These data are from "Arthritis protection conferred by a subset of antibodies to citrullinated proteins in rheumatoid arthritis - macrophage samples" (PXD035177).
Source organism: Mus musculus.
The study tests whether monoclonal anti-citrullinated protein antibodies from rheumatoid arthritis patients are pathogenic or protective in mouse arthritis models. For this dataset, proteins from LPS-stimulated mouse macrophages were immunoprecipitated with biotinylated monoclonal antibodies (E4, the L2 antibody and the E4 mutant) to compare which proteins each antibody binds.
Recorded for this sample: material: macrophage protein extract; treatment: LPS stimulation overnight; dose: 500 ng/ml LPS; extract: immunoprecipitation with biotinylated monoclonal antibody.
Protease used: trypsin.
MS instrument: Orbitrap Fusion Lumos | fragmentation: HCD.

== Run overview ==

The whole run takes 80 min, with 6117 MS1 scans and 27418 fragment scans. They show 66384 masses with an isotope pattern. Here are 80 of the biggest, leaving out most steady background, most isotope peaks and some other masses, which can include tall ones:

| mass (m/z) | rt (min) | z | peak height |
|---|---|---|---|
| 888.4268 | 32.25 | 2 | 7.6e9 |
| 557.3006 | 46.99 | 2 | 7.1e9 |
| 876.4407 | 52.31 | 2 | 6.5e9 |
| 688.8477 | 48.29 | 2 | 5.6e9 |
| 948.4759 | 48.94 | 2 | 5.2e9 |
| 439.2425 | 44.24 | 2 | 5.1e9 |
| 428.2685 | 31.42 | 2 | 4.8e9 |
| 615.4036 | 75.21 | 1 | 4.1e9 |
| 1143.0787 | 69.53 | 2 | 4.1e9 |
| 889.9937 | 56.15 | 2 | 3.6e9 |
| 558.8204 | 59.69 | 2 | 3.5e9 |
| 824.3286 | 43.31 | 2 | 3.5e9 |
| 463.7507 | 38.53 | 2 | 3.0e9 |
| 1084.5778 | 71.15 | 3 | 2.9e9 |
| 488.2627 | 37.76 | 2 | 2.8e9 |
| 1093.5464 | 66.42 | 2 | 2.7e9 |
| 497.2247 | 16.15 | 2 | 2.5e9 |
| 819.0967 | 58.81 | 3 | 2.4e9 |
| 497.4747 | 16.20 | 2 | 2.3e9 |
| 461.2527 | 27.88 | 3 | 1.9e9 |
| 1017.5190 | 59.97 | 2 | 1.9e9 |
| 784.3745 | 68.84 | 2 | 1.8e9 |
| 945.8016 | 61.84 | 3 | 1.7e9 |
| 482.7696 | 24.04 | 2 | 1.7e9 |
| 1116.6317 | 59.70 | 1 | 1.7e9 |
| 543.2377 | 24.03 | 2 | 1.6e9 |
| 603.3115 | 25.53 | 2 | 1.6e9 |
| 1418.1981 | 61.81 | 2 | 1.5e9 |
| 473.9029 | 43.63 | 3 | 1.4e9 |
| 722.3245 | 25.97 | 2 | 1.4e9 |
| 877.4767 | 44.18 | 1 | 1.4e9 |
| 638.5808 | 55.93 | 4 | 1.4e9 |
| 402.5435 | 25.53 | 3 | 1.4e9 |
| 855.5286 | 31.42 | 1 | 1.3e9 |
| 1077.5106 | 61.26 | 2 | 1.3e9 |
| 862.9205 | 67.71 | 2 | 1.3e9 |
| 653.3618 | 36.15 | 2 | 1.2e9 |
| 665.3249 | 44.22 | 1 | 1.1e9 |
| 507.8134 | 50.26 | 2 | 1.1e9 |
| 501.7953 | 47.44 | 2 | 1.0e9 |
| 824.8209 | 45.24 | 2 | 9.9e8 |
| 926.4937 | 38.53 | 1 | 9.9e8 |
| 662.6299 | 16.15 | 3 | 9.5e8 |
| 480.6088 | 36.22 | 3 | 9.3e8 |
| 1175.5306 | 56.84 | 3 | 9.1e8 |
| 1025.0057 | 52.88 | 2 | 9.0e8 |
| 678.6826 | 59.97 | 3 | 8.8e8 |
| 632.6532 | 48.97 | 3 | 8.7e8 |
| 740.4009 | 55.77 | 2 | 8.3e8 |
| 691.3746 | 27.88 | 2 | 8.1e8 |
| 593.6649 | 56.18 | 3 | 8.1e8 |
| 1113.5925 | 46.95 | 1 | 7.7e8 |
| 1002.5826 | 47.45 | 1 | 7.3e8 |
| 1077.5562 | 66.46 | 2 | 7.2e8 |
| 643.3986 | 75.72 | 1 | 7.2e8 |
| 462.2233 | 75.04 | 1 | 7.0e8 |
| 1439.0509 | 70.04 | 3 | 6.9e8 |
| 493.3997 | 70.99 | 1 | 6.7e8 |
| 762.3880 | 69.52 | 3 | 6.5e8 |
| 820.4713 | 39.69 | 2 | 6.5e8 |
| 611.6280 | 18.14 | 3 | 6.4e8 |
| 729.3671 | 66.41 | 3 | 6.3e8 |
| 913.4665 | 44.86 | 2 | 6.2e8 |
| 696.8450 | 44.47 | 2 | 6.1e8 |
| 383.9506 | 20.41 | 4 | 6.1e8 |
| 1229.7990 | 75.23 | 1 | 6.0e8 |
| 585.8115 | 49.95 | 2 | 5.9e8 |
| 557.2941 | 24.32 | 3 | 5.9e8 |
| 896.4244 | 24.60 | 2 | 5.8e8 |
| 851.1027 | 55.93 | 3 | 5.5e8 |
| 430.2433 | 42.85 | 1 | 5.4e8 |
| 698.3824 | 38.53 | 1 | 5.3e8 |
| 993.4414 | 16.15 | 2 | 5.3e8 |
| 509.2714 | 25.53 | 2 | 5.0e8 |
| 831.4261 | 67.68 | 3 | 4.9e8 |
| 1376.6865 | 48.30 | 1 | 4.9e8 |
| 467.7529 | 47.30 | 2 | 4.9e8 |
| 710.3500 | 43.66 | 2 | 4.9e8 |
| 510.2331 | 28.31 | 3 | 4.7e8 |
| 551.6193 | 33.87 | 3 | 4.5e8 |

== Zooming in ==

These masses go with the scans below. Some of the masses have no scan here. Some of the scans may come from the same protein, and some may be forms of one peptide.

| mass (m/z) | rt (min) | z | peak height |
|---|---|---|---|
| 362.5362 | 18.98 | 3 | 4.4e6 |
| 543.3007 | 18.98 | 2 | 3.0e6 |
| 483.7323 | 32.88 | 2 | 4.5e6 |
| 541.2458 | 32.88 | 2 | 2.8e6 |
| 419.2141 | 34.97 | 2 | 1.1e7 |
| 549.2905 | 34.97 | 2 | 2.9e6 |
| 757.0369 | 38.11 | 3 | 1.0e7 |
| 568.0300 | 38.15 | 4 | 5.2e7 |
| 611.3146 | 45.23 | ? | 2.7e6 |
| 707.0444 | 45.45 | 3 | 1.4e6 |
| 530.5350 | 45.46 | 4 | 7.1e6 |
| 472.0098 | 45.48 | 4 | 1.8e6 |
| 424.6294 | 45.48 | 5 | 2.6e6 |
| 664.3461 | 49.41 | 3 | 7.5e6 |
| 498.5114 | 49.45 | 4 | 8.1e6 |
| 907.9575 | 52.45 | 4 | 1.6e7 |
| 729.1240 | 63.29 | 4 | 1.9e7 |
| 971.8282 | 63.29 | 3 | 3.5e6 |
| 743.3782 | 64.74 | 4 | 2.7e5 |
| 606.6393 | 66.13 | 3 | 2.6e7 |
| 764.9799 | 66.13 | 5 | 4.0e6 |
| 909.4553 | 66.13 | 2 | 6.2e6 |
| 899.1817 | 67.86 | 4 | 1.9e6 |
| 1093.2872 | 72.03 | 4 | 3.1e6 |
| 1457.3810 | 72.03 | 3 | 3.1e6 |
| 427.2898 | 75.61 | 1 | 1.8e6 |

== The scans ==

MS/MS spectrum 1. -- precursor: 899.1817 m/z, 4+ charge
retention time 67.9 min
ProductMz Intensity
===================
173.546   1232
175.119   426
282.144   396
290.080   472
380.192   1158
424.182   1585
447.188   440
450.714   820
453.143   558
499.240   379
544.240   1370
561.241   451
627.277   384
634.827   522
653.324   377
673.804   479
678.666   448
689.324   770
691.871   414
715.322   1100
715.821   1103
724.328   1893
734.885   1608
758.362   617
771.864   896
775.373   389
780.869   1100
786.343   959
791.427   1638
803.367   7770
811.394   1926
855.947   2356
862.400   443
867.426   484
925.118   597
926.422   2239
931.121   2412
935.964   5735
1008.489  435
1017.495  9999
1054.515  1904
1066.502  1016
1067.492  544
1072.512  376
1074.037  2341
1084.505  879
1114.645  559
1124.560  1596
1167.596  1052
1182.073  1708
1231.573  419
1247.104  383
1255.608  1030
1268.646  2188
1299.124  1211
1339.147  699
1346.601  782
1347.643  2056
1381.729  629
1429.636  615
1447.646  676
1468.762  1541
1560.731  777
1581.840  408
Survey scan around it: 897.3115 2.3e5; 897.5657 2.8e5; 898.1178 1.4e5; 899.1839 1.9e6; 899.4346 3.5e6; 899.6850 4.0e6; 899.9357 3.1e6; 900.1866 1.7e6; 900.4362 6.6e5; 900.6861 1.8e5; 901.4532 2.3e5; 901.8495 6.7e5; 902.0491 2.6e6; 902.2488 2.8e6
Likeliest peptide: LEHPPDNPPSFDTLYC(cam)EISITLKDGTTFTER
Assignment confidence: confident
Protein: Cis-aconitate decarboxylase (Acod1, P54987)
Fragment assignments: y1 (175.119), y5 (653.324), y7 (811.394), y8 (926.422), y9 (1054.515), y10 (1167.596), y11 (1268.646), y11²⁺ (634.827), y12 (1381.729), y13 (1468.762), y13²⁺ (734.885), y14 (1581.840), y14²⁺ (791.427), y15²⁺ (855.947), y16²⁺ (935.964), y17²⁺ (1017.495), y17³⁺ (678.666), y18²⁺ (1074.037), y19²⁺ (1124.560), y20²⁺ (1182.073), y21²⁺ (1255.608), y22²⁺ (1299.124), y23²⁺ (1347.643), y24³⁺ (931.121), b3 (380.192), b6 (689.324), b7 (803.367), b8²⁺ (450.714), b9²⁺ (499.240), b10 (1084.505), b11 (1231.573), b12 (1346.601), b12²⁺ (673.804), b13 (1447.646), b13²⁺ (724.328), b14 (1560.731), b14²⁺ (780.869), b15²⁺ (862.400), y17-H2O²⁺ (1008.489), y21-NH3²⁺ (1247.104), y23-NH3²⁺ (1339.147), b7-NH3 (786.343), b10-H2O (1066.502), b13-H2O (1429.636), b13-H2O²⁺ (715.322), b14-H2O²⁺ (771.864), a7 (775.373), PPS internal (282.144), C(cam)E internal (290.080), PPDN internal (424.182), PSFD internal (447.188), YC(cam)E internal (453.143), PPSFD internal (544.240), b13-H2O²⁺ M+1 (715.821)

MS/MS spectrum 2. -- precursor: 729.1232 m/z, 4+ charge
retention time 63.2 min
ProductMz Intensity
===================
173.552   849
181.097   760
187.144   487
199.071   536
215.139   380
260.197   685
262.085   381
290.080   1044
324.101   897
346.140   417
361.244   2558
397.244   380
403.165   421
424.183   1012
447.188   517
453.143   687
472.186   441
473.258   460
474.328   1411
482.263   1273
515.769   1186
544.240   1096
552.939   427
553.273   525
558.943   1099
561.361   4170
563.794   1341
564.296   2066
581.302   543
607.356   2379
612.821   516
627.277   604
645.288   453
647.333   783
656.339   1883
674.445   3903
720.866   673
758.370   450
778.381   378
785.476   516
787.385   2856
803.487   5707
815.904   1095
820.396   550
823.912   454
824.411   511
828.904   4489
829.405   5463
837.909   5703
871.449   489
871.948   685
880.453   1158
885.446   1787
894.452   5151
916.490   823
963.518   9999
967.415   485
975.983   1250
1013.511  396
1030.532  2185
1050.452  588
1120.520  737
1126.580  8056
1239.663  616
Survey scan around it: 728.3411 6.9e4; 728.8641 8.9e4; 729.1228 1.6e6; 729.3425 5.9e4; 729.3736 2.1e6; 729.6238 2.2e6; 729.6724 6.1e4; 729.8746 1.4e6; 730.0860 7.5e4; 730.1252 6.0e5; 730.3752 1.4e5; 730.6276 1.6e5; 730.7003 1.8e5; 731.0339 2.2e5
Likeliest peptide: VKLEHPPDNPPSFDTLYC(cam)EISITLK
Assignment confidence: confident
Protein: Cis-aconitate decarboxylase (Acod1, P54987)
Fragment assignments: y2 (260.197), y3 (361.244), y4 (474.328), y5 (561.361), y6 (674.445), y7 (803.487), y8 (963.518), y8²⁺ (482.263), y9 (1126.580), y9²⁺ (563.794), y10 (1239.663), b5 (607.356), b8 (916.490), b9 (1030.532), b9²⁺ (515.769), b10²⁺ (564.296), b11²⁺ (612.821), b12²⁺ (656.339), b14²⁺ (787.385), b15²⁺ (837.909), b15³⁺ (558.943), b16²⁺ (894.452), b17²⁺ (975.983), b19²⁺ (1120.520), y7-H2O (785.476), y8-H2O²⁺ (473.258), b9-NH3 (1013.511), b12-H2O²⁺ (647.333), b13-H2O²⁺ (720.866), b14-H2O²⁺ (778.381), b15-H2O²⁺ (828.904), TL-CO internal (187.144), TL internal (215.139), C(cam)E-CO internal (262.085), C(cam)E internal (290.080), YC(cam) internal (324.101), C(cam)EI internal (403.165), PPDN internal (424.183), PSFD internal (447.188), YC(cam)E internal (453.143), PPSFD internal (544.240), PPSFDT internal (645.288), b15-H2O²⁺ M+1 (829.405)

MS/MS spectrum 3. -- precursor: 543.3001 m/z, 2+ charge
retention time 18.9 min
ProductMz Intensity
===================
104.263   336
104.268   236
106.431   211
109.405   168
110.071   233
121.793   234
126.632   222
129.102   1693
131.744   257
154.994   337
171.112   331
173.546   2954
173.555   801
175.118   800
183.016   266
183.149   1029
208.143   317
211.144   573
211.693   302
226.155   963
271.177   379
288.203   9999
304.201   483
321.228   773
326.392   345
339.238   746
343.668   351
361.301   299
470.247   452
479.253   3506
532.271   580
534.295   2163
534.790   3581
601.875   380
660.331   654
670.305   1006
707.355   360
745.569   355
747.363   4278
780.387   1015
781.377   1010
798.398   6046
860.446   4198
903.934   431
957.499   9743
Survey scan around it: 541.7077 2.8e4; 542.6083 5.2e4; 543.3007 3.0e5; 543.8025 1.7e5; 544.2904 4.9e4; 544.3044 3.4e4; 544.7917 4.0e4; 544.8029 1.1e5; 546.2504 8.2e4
Likeliest peptide: KPLSQEDLR
Assignment confidence: confident
Protein: Cis-aconitate decarboxylase (Acod1, P54987)
Fragment assignments: y1 (175.118), y2 (288.203), y4 (532.271), y5 (660.331), y6 (747.363), y7 (860.446), y8 (957.499), y8²⁺ (479.253), b2 (226.155), b3 (339.238), b7 (798.398), y2-NH3 (271.177), y8-H2O²⁺ (470.247), b2-H2O (208.143), b3-H2O (321.228), b7-H2O (780.387), b7-NH3 (781.377), prec-H2O²⁺ (534.295), prec-NH3²⁺ (534.790), PL-CO internal (183.149), PL internal (211.144), PLSQED internal (670.305)

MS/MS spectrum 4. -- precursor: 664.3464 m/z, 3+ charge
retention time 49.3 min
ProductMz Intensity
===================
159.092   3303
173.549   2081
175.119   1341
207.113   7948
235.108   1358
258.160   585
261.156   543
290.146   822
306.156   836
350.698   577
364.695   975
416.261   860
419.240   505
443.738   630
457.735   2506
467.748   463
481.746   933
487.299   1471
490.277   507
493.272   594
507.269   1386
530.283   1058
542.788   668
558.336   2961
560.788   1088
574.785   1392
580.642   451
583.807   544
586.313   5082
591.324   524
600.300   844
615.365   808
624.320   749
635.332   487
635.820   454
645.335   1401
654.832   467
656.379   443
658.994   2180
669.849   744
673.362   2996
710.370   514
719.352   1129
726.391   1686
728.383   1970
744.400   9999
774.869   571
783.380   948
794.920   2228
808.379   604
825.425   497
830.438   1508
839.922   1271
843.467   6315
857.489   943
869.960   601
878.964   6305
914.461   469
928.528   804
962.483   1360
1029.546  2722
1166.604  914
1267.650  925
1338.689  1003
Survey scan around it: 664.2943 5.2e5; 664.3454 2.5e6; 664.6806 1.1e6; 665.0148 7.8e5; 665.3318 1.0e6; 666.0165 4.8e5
Likeliest peptide: SFPAHLATHWVADAAAAVR
Assignment confidence: confident
Protein: Cis-aconitate decarboxylase (Acod1, P54987)
Fragment assignments: y1 (175.119), y4 (416.261), y5 (487.299), y6 (558.336), y7 (673.362), y8 (744.400), y9 (843.467), y10 (1029.546), y11 (1166.604), y11²⁺ (583.807), y12 (1267.650), y13 (1338.689), y13²⁺ (669.849), y14²⁺ (726.391), y15²⁺ (794.920), y16²⁺ (830.438), y17²⁺ (878.964), y17³⁺ (586.313), b2 (235.108), b8 (825.425), b9 (962.483), b9²⁺ (481.746), b10²⁺ (574.785), b11²⁺ (624.320), y17-H2O²⁺ (869.960), b6-H2O (635.332), a2 (207.113), PAH internal (306.156), PAHL internal (419.240), PAHLA internal (490.277), PAHLAT internal (591.324), immonium W (159.092)

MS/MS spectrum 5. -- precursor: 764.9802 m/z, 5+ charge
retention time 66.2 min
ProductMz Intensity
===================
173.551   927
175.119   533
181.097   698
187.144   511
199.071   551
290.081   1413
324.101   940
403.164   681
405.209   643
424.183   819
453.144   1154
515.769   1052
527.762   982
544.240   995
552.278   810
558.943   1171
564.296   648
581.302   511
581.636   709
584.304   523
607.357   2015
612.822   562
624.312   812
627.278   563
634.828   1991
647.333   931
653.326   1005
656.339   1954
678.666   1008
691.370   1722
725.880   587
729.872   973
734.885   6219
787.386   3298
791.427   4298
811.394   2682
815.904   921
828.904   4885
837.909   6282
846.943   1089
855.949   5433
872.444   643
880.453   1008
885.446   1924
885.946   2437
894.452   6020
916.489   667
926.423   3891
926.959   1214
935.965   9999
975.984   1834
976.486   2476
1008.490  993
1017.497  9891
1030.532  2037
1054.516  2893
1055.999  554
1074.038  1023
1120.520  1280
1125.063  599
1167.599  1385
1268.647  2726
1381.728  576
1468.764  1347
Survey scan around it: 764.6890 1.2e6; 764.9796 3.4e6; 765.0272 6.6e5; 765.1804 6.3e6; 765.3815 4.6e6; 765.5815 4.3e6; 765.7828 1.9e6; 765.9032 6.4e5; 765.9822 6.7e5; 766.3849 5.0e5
Against scan 1, this peptide measures about 227.17 Da heavier. Recurring here: scan 1's y13, y13²⁺, y14²⁺, y15²⁺, y16²⁺, y17²⁺, y17³⁺ and y18²⁺. Shifted by that mass, divided by the ion's charge: that scan's b3 to 607.357 (b5 here), b6 to 916.489 (b8 here), b7 to 1030.532 (b9 here), b8²⁺ to 564.296 (b10²⁺ here), b9²⁺ to 612.822 (b11²⁺ here).
Likeliest peptide: VKLEHPPDNPPSFDTLYC(cam)EISITLKDGTTFTER
Assignment confidence: confident
Protein: Cis-aconitate decarboxylase (Acod1, P54987)
Fragment assignments: y1 (175.119), y3 (405.209), y4 (552.278), y5 (653.326), y7 (811.394), y8 (926.423), y9 (1054.516), y9²⁺ (527.762), y10 (1167.599), y10²⁺ (584.304), y11 (1268.647), y11²⁺ (634.828), y12 (1381.728), y12²⁺ (691.370), y13 (1468.764), y13²⁺ (734.885), y14²⁺ (791.427), y15²⁺ (855.949), y16²⁺ (935.965), y16³⁺ (624.312), y17²⁺ (1017.497), y17³⁺ (678.666), y18²⁺ (1074.038), b5 (607.357), b8 (916.489), b9 (1030.532), b9²⁺ (515.769), b10²⁺ (564.296), b11²⁺ (612.822), b12²⁺ (656.339), b13²⁺ (729.872), b14²⁺ (787.386), b15²⁺ (837.909), b15³⁺ (558.943), b16²⁺ (894.452), b17²⁺ (975.984), b18²⁺ (1055.999), b19²⁺ (1120.520), y13-H2O²⁺ (725.880), y15-H2O²⁺ (846.943), y16-H2O²⁺ (926.959), y17-H2O²⁺ (1008.490), b12-H2O²⁺ (647.333), b15-H2O²⁺ (828.904), b16-NH3²⁺ (885.946), C(cam)E internal (290.081), YC(cam) internal (324.101), C(cam)EI internal (403.164), PPDN internal (424.183), YC(cam)E internal (453.144), PPSFD internal (544.240), b17²⁺ M+1 (976.486)

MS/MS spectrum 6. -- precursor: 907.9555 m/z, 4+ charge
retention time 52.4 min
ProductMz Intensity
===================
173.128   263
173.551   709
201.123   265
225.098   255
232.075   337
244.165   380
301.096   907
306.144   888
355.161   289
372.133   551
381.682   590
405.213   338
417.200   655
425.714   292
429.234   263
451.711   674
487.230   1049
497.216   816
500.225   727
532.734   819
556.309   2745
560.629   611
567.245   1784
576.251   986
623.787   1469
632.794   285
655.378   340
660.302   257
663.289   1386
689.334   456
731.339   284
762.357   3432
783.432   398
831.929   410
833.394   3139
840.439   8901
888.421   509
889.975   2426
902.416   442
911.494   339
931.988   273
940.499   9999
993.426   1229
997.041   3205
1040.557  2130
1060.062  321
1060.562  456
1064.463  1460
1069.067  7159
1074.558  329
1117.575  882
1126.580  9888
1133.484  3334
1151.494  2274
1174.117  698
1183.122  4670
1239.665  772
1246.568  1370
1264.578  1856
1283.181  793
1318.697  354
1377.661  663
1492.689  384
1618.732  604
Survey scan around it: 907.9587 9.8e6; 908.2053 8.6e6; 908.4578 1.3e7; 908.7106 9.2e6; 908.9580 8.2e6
Likeliest peptide: HSFQYVAC(cam)ASLLDGSITVPSFHSQQVNRPQVR
Assignment confidence: confident
Protein: Cis-aconitate decarboxylase (Acod1, P54987)
Fragment assignments: y14²⁺ (840.439), y14³⁺ (560.629), y15²⁺ (889.975), y16²⁺ (940.499), y17²⁺ (997.041), y18²⁺ (1040.557), y19²⁺ (1069.067), y20²⁺ (1126.580), y21²⁺ (1183.122), y22²⁺ (1239.665), y23²⁺ (1283.181), y24²⁺ (1318.697), b2 (225.098), b4 (500.225), b5 (663.289), b6 (762.357), b6²⁺ (381.682), b7 (833.394), b7²⁺ (417.200), b8 (993.426), b8²⁺ (497.216), b9 (1064.463), b9²⁺ (532.734), b10 (1151.494), b10²⁺ (576.251), b11 (1264.578), b11²⁺ (632.794), b12 (1377.661), b12²⁺ (689.334), b13 (1492.689), y14-NH3²⁺ (831.929), y16-NH3²⁺ (931.988), y19-H2O²⁺ (1060.062), y19-NH3²⁺ (1060.562), y20-H2O²⁺ (1117.575), y21-H2O²⁺ (1174.117), b10-H2O (1133.484), b10-H2O²⁺ (567.245), b11-H2O (1246.568), b11-H2O²⁺ (623.787), b15-H2O (1618.732), SL-CO internal (173.128), SL internal (201.123), AC(cam) internal (232.075), SLLD internal (429.234)

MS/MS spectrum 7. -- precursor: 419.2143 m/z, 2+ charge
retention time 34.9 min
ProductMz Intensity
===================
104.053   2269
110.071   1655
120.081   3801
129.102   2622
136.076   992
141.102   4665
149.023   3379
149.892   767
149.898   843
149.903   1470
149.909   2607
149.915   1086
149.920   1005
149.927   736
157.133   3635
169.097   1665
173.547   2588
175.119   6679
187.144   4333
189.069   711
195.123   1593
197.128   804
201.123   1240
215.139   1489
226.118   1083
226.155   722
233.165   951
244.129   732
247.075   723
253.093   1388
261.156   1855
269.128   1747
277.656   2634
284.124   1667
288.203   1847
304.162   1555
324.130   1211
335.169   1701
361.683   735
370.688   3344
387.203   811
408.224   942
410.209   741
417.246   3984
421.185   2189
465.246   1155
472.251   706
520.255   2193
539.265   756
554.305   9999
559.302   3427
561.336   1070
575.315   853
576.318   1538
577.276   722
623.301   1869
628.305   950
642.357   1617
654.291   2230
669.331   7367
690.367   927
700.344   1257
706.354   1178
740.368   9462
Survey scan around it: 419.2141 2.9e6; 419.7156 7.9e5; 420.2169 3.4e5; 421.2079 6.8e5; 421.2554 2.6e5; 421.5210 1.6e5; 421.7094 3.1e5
Likeliest peptide: PADHIER
Assignment confidence: confident
Protein: Cis-aconitate decarboxylase (Acod1, P54987)
Fragment assignments: y1 (175.119), y2 (304.162), y3 (417.246), y4 (554.305), y4²⁺ (277.656), y5 (669.331), y5²⁺ (335.169), y6 (740.368), y6²⁺ (370.688), b2 (169.097), b3 (284.124), b4 (421.185), y6-H2O²⁺ (361.683), a2 (141.102), prec-H2O²⁺ (410.209), DH internal (253.093), ADH internal (324.130), immonium H (110.071)

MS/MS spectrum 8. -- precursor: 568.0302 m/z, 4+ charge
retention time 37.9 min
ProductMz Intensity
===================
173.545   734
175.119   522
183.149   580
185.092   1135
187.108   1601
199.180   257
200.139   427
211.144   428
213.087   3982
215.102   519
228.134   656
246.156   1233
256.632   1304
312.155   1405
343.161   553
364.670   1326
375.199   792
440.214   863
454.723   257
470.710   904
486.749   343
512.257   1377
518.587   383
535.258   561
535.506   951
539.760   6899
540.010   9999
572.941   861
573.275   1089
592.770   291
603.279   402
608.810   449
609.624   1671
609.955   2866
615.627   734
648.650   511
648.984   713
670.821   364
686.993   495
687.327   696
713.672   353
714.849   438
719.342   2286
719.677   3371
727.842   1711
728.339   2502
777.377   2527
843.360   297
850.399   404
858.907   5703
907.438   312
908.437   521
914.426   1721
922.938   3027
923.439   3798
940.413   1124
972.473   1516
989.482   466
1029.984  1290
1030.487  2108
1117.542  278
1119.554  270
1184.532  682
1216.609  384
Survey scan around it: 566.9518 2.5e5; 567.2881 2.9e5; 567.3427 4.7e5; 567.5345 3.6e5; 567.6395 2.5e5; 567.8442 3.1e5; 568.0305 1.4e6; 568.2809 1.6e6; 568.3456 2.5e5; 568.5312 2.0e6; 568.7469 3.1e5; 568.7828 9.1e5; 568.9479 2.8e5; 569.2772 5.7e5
Likeliest peptide: IPDVQYVNRPFPDSEHEAR
Assignment confidence: confident
Protein: Cis-aconitate decarboxylase (Acod1, P54987)
Fragment assignments: y1 (175.119), y2 (246.156), y3 (375.199), y4 (512.257), y4²⁺ (256.632), y6 (728.339), y6²⁺ (364.670), y7 (843.360), y8 (940.413), y8²⁺ (470.710), y10 (1184.532), y10²⁺ (592.770), y11²⁺ (670.821), y12²⁺ (727.842), y13²⁺ (777.377), y13³⁺ (518.587), y14²⁺ (858.907), y14³⁺ (572.941), y15²⁺ (922.938), y15³⁺ (615.627), y16²⁺ (972.473), y16³⁺ (648.650), y17²⁺ (1029.984), y17³⁺ (686.993), y18³⁺ (719.342), y18⁴⁺ (539.760), b2 (211.144), y14-NH3²⁺ (850.399), y15-NH3²⁺ (914.426), a2 (183.149), PD-CO internal (185.092), DV-CO internal (187.108), VQ-CO internal (200.139), PD internal (213.087), DV internal (215.102), VQ internal (228.134), PDV internal (312.155), DVQ internal (343.161), PDVQ internal (440.214), PDVQY internal (603.279), y18⁴⁺ M+1 (540.010), y14³⁺ M+1 (573.275), y16³⁺ M+1 (648.984), y17³⁺ M+1 (687.327), y18³⁺ M+1 (719.677), y15²⁺ M+1 (923.439), y17²⁺ M+1 (1030.487)

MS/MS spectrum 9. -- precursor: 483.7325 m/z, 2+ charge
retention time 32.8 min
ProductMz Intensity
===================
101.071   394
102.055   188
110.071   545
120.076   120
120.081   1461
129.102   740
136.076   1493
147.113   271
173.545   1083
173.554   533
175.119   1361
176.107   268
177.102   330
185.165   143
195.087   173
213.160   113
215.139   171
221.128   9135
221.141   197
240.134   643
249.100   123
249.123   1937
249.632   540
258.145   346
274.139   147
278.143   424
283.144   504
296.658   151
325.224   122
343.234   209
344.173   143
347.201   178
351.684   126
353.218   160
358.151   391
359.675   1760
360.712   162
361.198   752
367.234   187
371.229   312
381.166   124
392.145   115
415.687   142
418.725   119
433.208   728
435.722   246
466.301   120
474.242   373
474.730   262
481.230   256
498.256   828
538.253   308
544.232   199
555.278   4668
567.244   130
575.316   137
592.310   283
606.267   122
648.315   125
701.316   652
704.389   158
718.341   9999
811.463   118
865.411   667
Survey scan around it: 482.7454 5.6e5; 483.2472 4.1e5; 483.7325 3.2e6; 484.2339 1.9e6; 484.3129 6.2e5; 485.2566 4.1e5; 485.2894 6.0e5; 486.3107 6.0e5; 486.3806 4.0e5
Likeliest peptide: TFYGHWR
Assignment confidence: confident
Protein: Cis-aconitate decarboxylase (Acod1, P54987)
Fragment assignments: y1 (175.119), y2 (361.198), y3 (498.256), y4 (555.278), y4²⁺ (278.143), y5 (718.341), y5²⁺ (359.675), y6 (865.411), y6²⁺ (433.208), b2 (249.123), b5 (606.267), y2-NH3 (344.173), y3-NH3 (481.230), y4-NH3 (538.253), y5-NH3 (701.316), a2 (221.128), prec-H2O²⁺ (474.730), GH internal (195.087), YGH internal (358.151), GHW internal (381.166), YGHW internal (544.232), immonium H (110.071), immonium F (120.081), immonium Y (136.076)

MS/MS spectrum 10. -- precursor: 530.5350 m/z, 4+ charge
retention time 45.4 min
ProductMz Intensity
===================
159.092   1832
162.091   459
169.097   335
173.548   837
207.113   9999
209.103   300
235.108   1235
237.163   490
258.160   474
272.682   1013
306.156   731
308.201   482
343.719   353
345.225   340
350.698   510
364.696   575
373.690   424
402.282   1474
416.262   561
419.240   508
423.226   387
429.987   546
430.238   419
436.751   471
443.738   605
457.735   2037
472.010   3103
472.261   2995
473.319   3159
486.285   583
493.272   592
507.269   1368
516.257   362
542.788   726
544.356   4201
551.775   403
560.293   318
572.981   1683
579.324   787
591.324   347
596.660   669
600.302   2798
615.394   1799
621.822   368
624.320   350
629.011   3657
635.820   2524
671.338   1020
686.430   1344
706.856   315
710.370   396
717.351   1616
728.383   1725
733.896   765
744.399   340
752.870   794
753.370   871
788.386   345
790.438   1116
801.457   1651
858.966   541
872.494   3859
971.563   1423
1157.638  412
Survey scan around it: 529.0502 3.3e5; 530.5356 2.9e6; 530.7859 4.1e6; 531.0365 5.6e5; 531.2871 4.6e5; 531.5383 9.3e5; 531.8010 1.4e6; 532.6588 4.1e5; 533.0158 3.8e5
Against scan 4, this peptide measures about 128.09 Da heavier. Shared peaks include scan 4's b2 and b11²⁺. Shifted by that mass: scan 4's y4 to 544.356 (y5 here), y5 to 615.394 (y6 here), y6 to 686.430 (y7 here), y7 to 801.457 (y8 here), y8 to 872.494 (y9 here).
Likeliest peptide: SFPAHLATHWVADAAAAVRK
Assignment confidence: confident
Protein: Cis-aconitate decarboxylase (Acod1, P54987)
Fragment assignments: y3 (402.282), y4 (473.319), y4²⁺ (237.163), y5 (544.356), y5²⁺ (272.682), y6 (615.394), y6²⁺ (308.201), y7 (686.430), y7²⁺ (343.719), y8 (801.457), y9 (872.494), y9²⁺ (436.751), y10 (971.563), y10²⁺ (486.285), y11 (1157.638), y11²⁺ (579.324), y14²⁺ (733.896), y15²⁺ (790.438), y16²⁺ (858.966), y16³⁺ (572.981), y17³⁺ (596.660), y18³⁺ (629.011), y18⁴⁺ (472.010), b2 (235.108), b11²⁺ (624.320), b13²⁺ (717.351), b14²⁺ (752.870), b15²⁺ (788.386), a2 (207.113), PA internal (169.097), AH internal (209.103), PAH internal (306.156), PAHL internal (419.240), PAHLAT internal (591.324), immonium W (159.092), y18⁴⁺ M+1 (472.261), b14²⁺ M+1 (753.370)

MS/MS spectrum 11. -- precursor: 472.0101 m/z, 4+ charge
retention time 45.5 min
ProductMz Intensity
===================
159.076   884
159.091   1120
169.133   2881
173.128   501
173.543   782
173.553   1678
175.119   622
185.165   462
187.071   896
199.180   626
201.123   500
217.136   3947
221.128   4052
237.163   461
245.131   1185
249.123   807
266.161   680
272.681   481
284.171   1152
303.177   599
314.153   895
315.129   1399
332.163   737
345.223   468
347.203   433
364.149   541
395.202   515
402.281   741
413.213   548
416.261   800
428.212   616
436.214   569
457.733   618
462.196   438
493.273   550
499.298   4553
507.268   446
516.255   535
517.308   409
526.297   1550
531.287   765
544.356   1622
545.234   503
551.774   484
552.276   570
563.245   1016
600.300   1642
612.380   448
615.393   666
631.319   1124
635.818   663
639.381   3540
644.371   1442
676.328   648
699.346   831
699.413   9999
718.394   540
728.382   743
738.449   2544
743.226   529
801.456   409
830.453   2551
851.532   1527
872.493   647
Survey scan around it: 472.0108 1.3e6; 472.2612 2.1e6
Compared with scan 10, the neutral mass is about 234.10 Da lighter. The two peak together, so the shorter may have broken off the longer in the ion source. Shared peaks include that scan's y3, y4²⁺, y5, y5²⁺, y6, y8 and y9. Moved by the same mass, divided by the ion's charge: that scan's b11²⁺ to 507.268 (b9²⁺ here), b13²⁺ to 600.300 (b11²⁺ here), b14²⁺ to 635.818 (b12²⁺ here).
Likeliest peptide: PAHLATHWVADAAAAVRK
Assignment confidence: probable
Protein: Cis-aconitate decarboxylase (Acod1, P54987)
Fragment assignments: y3 (402.281), y4²⁺ (237.163), y5 (544.356), y5²⁺ (272.681), y6 (615.393), y8 (801.456), y9 (872.493), b7 (728.382), b8²⁺ (457.733), b9²⁺ (507.268), b11²⁺ (600.300), b12²⁺ (635.818), immonium W (159.091)

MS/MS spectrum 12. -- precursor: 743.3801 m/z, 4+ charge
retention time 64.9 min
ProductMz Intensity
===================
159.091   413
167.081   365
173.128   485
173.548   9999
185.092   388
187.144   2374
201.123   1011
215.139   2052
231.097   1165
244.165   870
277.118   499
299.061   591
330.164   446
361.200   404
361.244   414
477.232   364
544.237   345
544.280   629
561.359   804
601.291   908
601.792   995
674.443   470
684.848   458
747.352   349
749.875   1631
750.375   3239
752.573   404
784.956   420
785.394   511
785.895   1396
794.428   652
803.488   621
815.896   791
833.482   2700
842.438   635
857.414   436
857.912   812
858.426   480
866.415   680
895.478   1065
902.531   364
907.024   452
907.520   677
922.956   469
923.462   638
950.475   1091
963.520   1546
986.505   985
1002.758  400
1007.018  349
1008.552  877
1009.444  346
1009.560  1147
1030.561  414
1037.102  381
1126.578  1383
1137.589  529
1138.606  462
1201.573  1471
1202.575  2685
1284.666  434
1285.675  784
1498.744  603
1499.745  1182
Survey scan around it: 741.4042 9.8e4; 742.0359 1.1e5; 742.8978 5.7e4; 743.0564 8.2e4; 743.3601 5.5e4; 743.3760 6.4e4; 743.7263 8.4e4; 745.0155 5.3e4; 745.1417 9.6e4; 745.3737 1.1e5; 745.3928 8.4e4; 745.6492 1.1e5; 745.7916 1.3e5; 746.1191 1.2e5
Likeliest peptide: (cam)-VKLEHPPDNPPSFDTLYC(cam)EISITLK
Assignment confidence: unlikely
Other possibilities: VK(cam)LEHPPDNPPSFDTLYC(cam)EISITLK (unlikely); VKLEH(cam)PPDNPPSFDTLYC(cam)EISITLK (unlikely)
Protein: Cis-aconitate decarboxylase (Acod1, P54987), if the peptide is right
Fragment assignments (first sequence): y3 (361.244), y5 (561.359), y6 (674.443), y7 (803.488), y8 (963.520), y9 (1126.578), b9²⁺ (544.280), b12²⁺ (684.848), b14²⁺ (815.896), b15²⁺ (866.415), b16²⁺ (922.956), b13-NH3 (1498.744), b13-NH3²⁺ (749.875), b15-H2O²⁺ (857.414), b15-NH3²⁺ (857.912), b16²⁺ M+1 (923.462)

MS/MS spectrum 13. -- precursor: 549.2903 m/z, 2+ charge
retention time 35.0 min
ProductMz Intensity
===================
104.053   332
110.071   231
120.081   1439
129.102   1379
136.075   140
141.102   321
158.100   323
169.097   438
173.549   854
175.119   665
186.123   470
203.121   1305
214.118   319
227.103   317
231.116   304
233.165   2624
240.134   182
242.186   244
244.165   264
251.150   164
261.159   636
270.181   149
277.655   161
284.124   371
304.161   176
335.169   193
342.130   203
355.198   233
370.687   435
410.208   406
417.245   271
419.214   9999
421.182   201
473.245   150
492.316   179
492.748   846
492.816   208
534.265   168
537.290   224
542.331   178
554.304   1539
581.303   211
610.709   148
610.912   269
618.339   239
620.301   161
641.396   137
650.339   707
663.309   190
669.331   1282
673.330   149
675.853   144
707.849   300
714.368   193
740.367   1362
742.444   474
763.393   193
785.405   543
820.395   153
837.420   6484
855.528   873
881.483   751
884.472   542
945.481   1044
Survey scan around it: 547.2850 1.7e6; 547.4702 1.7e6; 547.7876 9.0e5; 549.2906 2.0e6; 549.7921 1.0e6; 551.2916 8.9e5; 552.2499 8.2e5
Against scan 7, this peptide measures about 260.15 Da heavier. The two peak together, so the shorter may have broken off the longer in the ion source. The peaks in common include that scan's y2, y3, y4, y4²⁺, y5, y5²⁺, y6 and y6²⁺.
Likeliest peptide: LFPADHIER
Assignment confidence: confident
Protein: Cis-aconitate decarboxylase (Acod1, P54987)
Fragment assignments: y1 (175.119), y2 (304.161), y3 (417.245), y4 (554.304), y4²⁺ (277.655), y5 (669.331), y5²⁺ (335.169), y6 (740.367), y6²⁺ (370.687), y7 (837.420), y7²⁺ (419.214), y8²⁺ (492.748), b2 (261.159), y7-NH3 (820.395), y7-H2O²⁺ (410.208), a2 (233.165), PA-CO internal (141.102), PA internal (169.097), HI internal (251.150), PAD internal (284.124), PADH internal (421.182), PADHI internal (534.265), PADHIE internal (663.309), immonium H (110.071), immonium F (120.081)

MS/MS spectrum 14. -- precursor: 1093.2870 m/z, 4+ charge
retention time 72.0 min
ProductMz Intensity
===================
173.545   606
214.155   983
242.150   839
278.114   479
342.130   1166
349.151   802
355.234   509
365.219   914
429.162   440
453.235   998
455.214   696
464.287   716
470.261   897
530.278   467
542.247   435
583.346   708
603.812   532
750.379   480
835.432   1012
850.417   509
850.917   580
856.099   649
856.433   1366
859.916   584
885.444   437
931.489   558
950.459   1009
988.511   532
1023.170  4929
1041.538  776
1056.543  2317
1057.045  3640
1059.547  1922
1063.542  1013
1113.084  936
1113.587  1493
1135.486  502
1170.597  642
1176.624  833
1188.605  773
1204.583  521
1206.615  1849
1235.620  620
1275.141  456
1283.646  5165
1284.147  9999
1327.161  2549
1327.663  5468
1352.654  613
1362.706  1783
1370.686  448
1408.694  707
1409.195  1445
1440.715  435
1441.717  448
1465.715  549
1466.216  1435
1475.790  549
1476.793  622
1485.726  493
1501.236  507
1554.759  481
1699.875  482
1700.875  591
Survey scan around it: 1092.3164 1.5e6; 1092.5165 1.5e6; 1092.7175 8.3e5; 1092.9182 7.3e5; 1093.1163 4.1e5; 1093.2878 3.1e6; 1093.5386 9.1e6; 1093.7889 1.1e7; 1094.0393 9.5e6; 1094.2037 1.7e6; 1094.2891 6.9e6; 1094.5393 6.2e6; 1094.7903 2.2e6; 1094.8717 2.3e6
Likeliest peptide: QILDLGSGFGAFYANYSPEDLPSLDSHIWLLDQQDVAFK
Assignment confidence: confident
Protein: Cis-aconitate decarboxylase (Acod1, P54987)
Fragment assignments: y3 (365.219), y4 (464.287), y7 (835.432), y8 (950.459), y9 (1063.542), y10 (1176.624), y11 (1362.706), y12 (1475.790), y14 (1699.875), y18²⁺ (1056.543), y19²⁺ (1113.084), y20²⁺ (1170.597), y22²⁺ (1283.646), y22³⁺ (856.099), y23²⁺ (1327.161), y24²⁺ (1408.694), y25²⁺ (1465.715), y26²⁺ (1501.236), b2 (242.150), b3 (355.234), b4 (470.261), b5 (583.346), b9 (931.489), b10 (988.511), b11 (1059.547), b12 (1206.615), b14 (1440.715), b15 (1554.759), y22-NH3²⁺ (1275.141), b4-NH3 (453.235), b11-H2O (1041.538), b12-H2O (1188.605), b13-NH3 (1352.654), a2 (214.155), NY internal (278.114), PED internal (342.130), YAN internal (349.151), SPED internal (429.162), PEDL internal (455.214), y22³⁺ M+1 (856.433), y18²⁺ M+1 (1057.045), y19²⁺ M+1 (1113.587), y22²⁺ M+1 (1284.147), y23²⁺ M+1 (1327.663), y24²⁺ M+1 (1409.195), b14 M+1 (1441.717), y25²⁺ M+1 (1466.216), y12 M+1 (1476.793), y14 M+1 (1700.875)

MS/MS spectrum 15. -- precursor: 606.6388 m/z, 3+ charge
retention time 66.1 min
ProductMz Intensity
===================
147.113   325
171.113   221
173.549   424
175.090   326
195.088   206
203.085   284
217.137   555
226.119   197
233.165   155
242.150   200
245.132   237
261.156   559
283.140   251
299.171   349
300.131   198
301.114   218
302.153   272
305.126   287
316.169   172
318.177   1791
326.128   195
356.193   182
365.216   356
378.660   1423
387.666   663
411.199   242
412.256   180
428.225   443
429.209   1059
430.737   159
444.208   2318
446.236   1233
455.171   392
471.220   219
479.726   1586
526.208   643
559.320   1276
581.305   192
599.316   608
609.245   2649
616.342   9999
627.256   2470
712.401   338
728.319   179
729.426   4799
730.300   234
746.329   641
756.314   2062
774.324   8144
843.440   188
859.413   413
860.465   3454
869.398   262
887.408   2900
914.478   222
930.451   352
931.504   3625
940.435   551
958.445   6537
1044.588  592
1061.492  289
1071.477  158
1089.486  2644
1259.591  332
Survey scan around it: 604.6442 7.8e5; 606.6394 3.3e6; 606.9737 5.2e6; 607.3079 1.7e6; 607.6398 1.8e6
Likeliest peptide: HGMEATFLAMLGLQGNK
Assignment confidence: confident
Protein: Cis-aconitate decarboxylase (Acod1, P54987)
Fragment assignments: y1 (147.113), y2 (261.156), y3 (318.177), y4 (446.236), y5 (559.320), y6 (616.342), y7 (729.426), y7²⁺ (365.216), y8 (860.465), y8²⁺ (430.737), y9 (931.504), y10 (1044.588), b2 (195.088), b3 (326.128), b4 (455.171), b5 (526.208), b6 (627.256), b7 (774.324), b7²⁺ (387.666), b8 (887.408), b8²⁺ (444.208), b9 (958.445), b9²⁺ (479.726), b10 (1089.486), b12 (1259.591), y4-H2O (428.225), y4-NH3 (429.209), y6-NH3 (599.316), y7-NH3 (712.401), y8-NH3 (843.440), y9-NH3 (914.478), b6-H2O (609.245), b6-H2O²⁺ (305.126), b7-H2O (756.314), b7-H2O²⁺ (378.660), b8-H2O (869.398), b9-H2O (940.435), b10-H2O (1071.477), a7 (746.329), a8 (859.413), a9 (930.451), a10 (1061.492), LG internal (171.113), AM-CO internal (175.090), AM internal (203.085), ML-CO internal (217.137), LQ internal (242.150), ML internal (245.132), GLQ internal (299.171), QGN internal (300.131), MLG internal (302.153), LAM internal (316.169), GLQG internal (356.193), LGLQ internal (412.256)

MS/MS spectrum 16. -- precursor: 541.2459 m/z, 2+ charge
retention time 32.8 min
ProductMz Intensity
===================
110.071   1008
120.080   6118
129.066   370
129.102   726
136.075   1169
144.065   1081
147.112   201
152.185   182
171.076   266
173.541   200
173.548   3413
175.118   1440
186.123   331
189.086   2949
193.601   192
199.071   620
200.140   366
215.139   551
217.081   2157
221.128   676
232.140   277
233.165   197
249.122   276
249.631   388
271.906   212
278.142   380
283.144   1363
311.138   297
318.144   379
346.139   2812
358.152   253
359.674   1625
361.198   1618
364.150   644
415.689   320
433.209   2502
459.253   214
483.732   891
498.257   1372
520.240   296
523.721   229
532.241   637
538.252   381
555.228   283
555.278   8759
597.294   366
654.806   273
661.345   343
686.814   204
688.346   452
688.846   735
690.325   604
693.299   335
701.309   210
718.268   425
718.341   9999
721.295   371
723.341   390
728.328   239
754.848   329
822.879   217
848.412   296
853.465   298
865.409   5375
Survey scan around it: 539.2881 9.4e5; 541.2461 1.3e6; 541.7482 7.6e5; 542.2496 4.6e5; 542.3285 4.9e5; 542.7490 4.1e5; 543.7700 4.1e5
Against scan 9, this peptide measures about 115.03 Da heavier. The two peak together, so the shorter may have broken off the longer in the ion source. Recurring here: scan 9's y2, y3, y4, y4²⁺, y5, y5²⁺, y6 and y6²⁺. Shifted by that mass: that scan's b2 to 364.150 (b3 here), b5 to 721.295 (b6 here).
Likeliest peptide: DTFYGHWR
Assignment confidence: confident
Protein: Cis-aconitate decarboxylase (Acod1, P54987)
Fragment assignments: y1 (175.118), y2 (361.198), y3 (498.257), y4 (555.278), y4²⁺ (278.142), y5 (718.341), y5²⁺ (359.674), y6 (865.409), y6²⁺ (433.209), y7²⁺ (483.732), b2 (217.081), b3 (364.150), b6 (721.295), y4-NH3 (538.252), y5-NH3 (701.309), b2-H2O (199.071), b3-H2O (346.139), a2 (189.086), a6 (693.299), prec-H2O²⁺ (532.241), TF-CO internal (221.128), TF internal (249.122), FY-CO internal (283.144), FY internal (311.138), YGH internal (358.152), immonium H (110.071), immonium F (120.080), immonium Y (136.075)

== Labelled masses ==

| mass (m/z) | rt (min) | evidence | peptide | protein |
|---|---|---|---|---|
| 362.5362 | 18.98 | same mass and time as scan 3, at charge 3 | KPLSQEDLR | Acod1 |
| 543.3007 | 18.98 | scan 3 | KPLSQEDLR | Acod1 |
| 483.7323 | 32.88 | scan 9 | TFYGHWR | Acod1 |
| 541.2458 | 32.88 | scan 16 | DTFYGHWR | Acod1 |
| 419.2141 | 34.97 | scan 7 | PADHIER | Acod1 |
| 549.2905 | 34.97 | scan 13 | LFPADHIER | Acod1 |
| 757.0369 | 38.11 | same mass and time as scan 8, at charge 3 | IPDVQYVNRPFPDSEHEAR | Acod1 |
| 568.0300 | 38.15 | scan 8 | IPDVQYVNRPFPDSEHEAR | Acod1 |
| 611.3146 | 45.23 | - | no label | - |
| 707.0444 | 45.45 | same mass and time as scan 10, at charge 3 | SFPAHLATHWVADAAAAVRK | Acod1 |
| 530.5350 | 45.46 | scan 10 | SFPAHLATHWVADAAAAVRK | Acod1 |
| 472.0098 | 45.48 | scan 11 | PAHLATHWVADAAAAVRK | Acod1 |
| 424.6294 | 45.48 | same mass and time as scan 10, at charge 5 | SFPAHLATHWVADAAAAVRK | Acod1 |
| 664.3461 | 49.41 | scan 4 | SFPAHLATHWVADAAAAVR | Acod1 |
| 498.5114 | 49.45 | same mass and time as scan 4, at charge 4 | SFPAHLATHWVADAAAAVR | Acod1 |
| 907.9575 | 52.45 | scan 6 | HSFQYVAC(cam)ASLLDGSITVPSFHSQQVNRPQVR | Acod1 |
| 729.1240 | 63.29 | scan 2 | VKLEHPPDNPPSFDTLYC(cam)EISITLK | Acod1 |
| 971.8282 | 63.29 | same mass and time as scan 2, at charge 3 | VKLEHPPDNPPSFDTLYC(cam)EISITLK | Acod1 |
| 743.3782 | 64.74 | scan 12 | (cam)-VKLEHPPDNPPSFDTLYC(cam)EISITLK (only a guess) | Acod1, if the peptide is right |
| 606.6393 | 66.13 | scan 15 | HGMEATFLAMLGLQGNK | Acod1 |
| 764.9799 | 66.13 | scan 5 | VKLEHPPDNPPSFDTLYC(cam)EISITLKDGTTFTER | Acod1 |
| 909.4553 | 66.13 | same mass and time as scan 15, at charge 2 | HGMEATFLAMLGLQGNK | Acod1 |
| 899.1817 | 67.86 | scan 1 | LEHPPDNPPSFDTLYC(cam)EISITLKDGTTFTER | Acod1 |
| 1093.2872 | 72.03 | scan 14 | QILDLGSGFGAFYANYSPEDLPSLDSHIWLLDQQDVAFK | Acod1 |
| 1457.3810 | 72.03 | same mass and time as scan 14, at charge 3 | QILDLGSGFGAFYANYSPEDLPSLDSHIWLLDQQDVAFK | Acod1 |
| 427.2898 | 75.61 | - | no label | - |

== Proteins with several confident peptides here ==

- Scans 1, 2, 3, 4, 5, 6, 7, 8, 9, 10, 11, 13, 14, 15 and 16: 15 peptides of Cis-aconitate decarboxylase (Acod1, P54987). These scans cover residues 217-292, 301-309, 314-364, 370-402 and 404-420 of its 488 residues. Scan 12 may belong here too.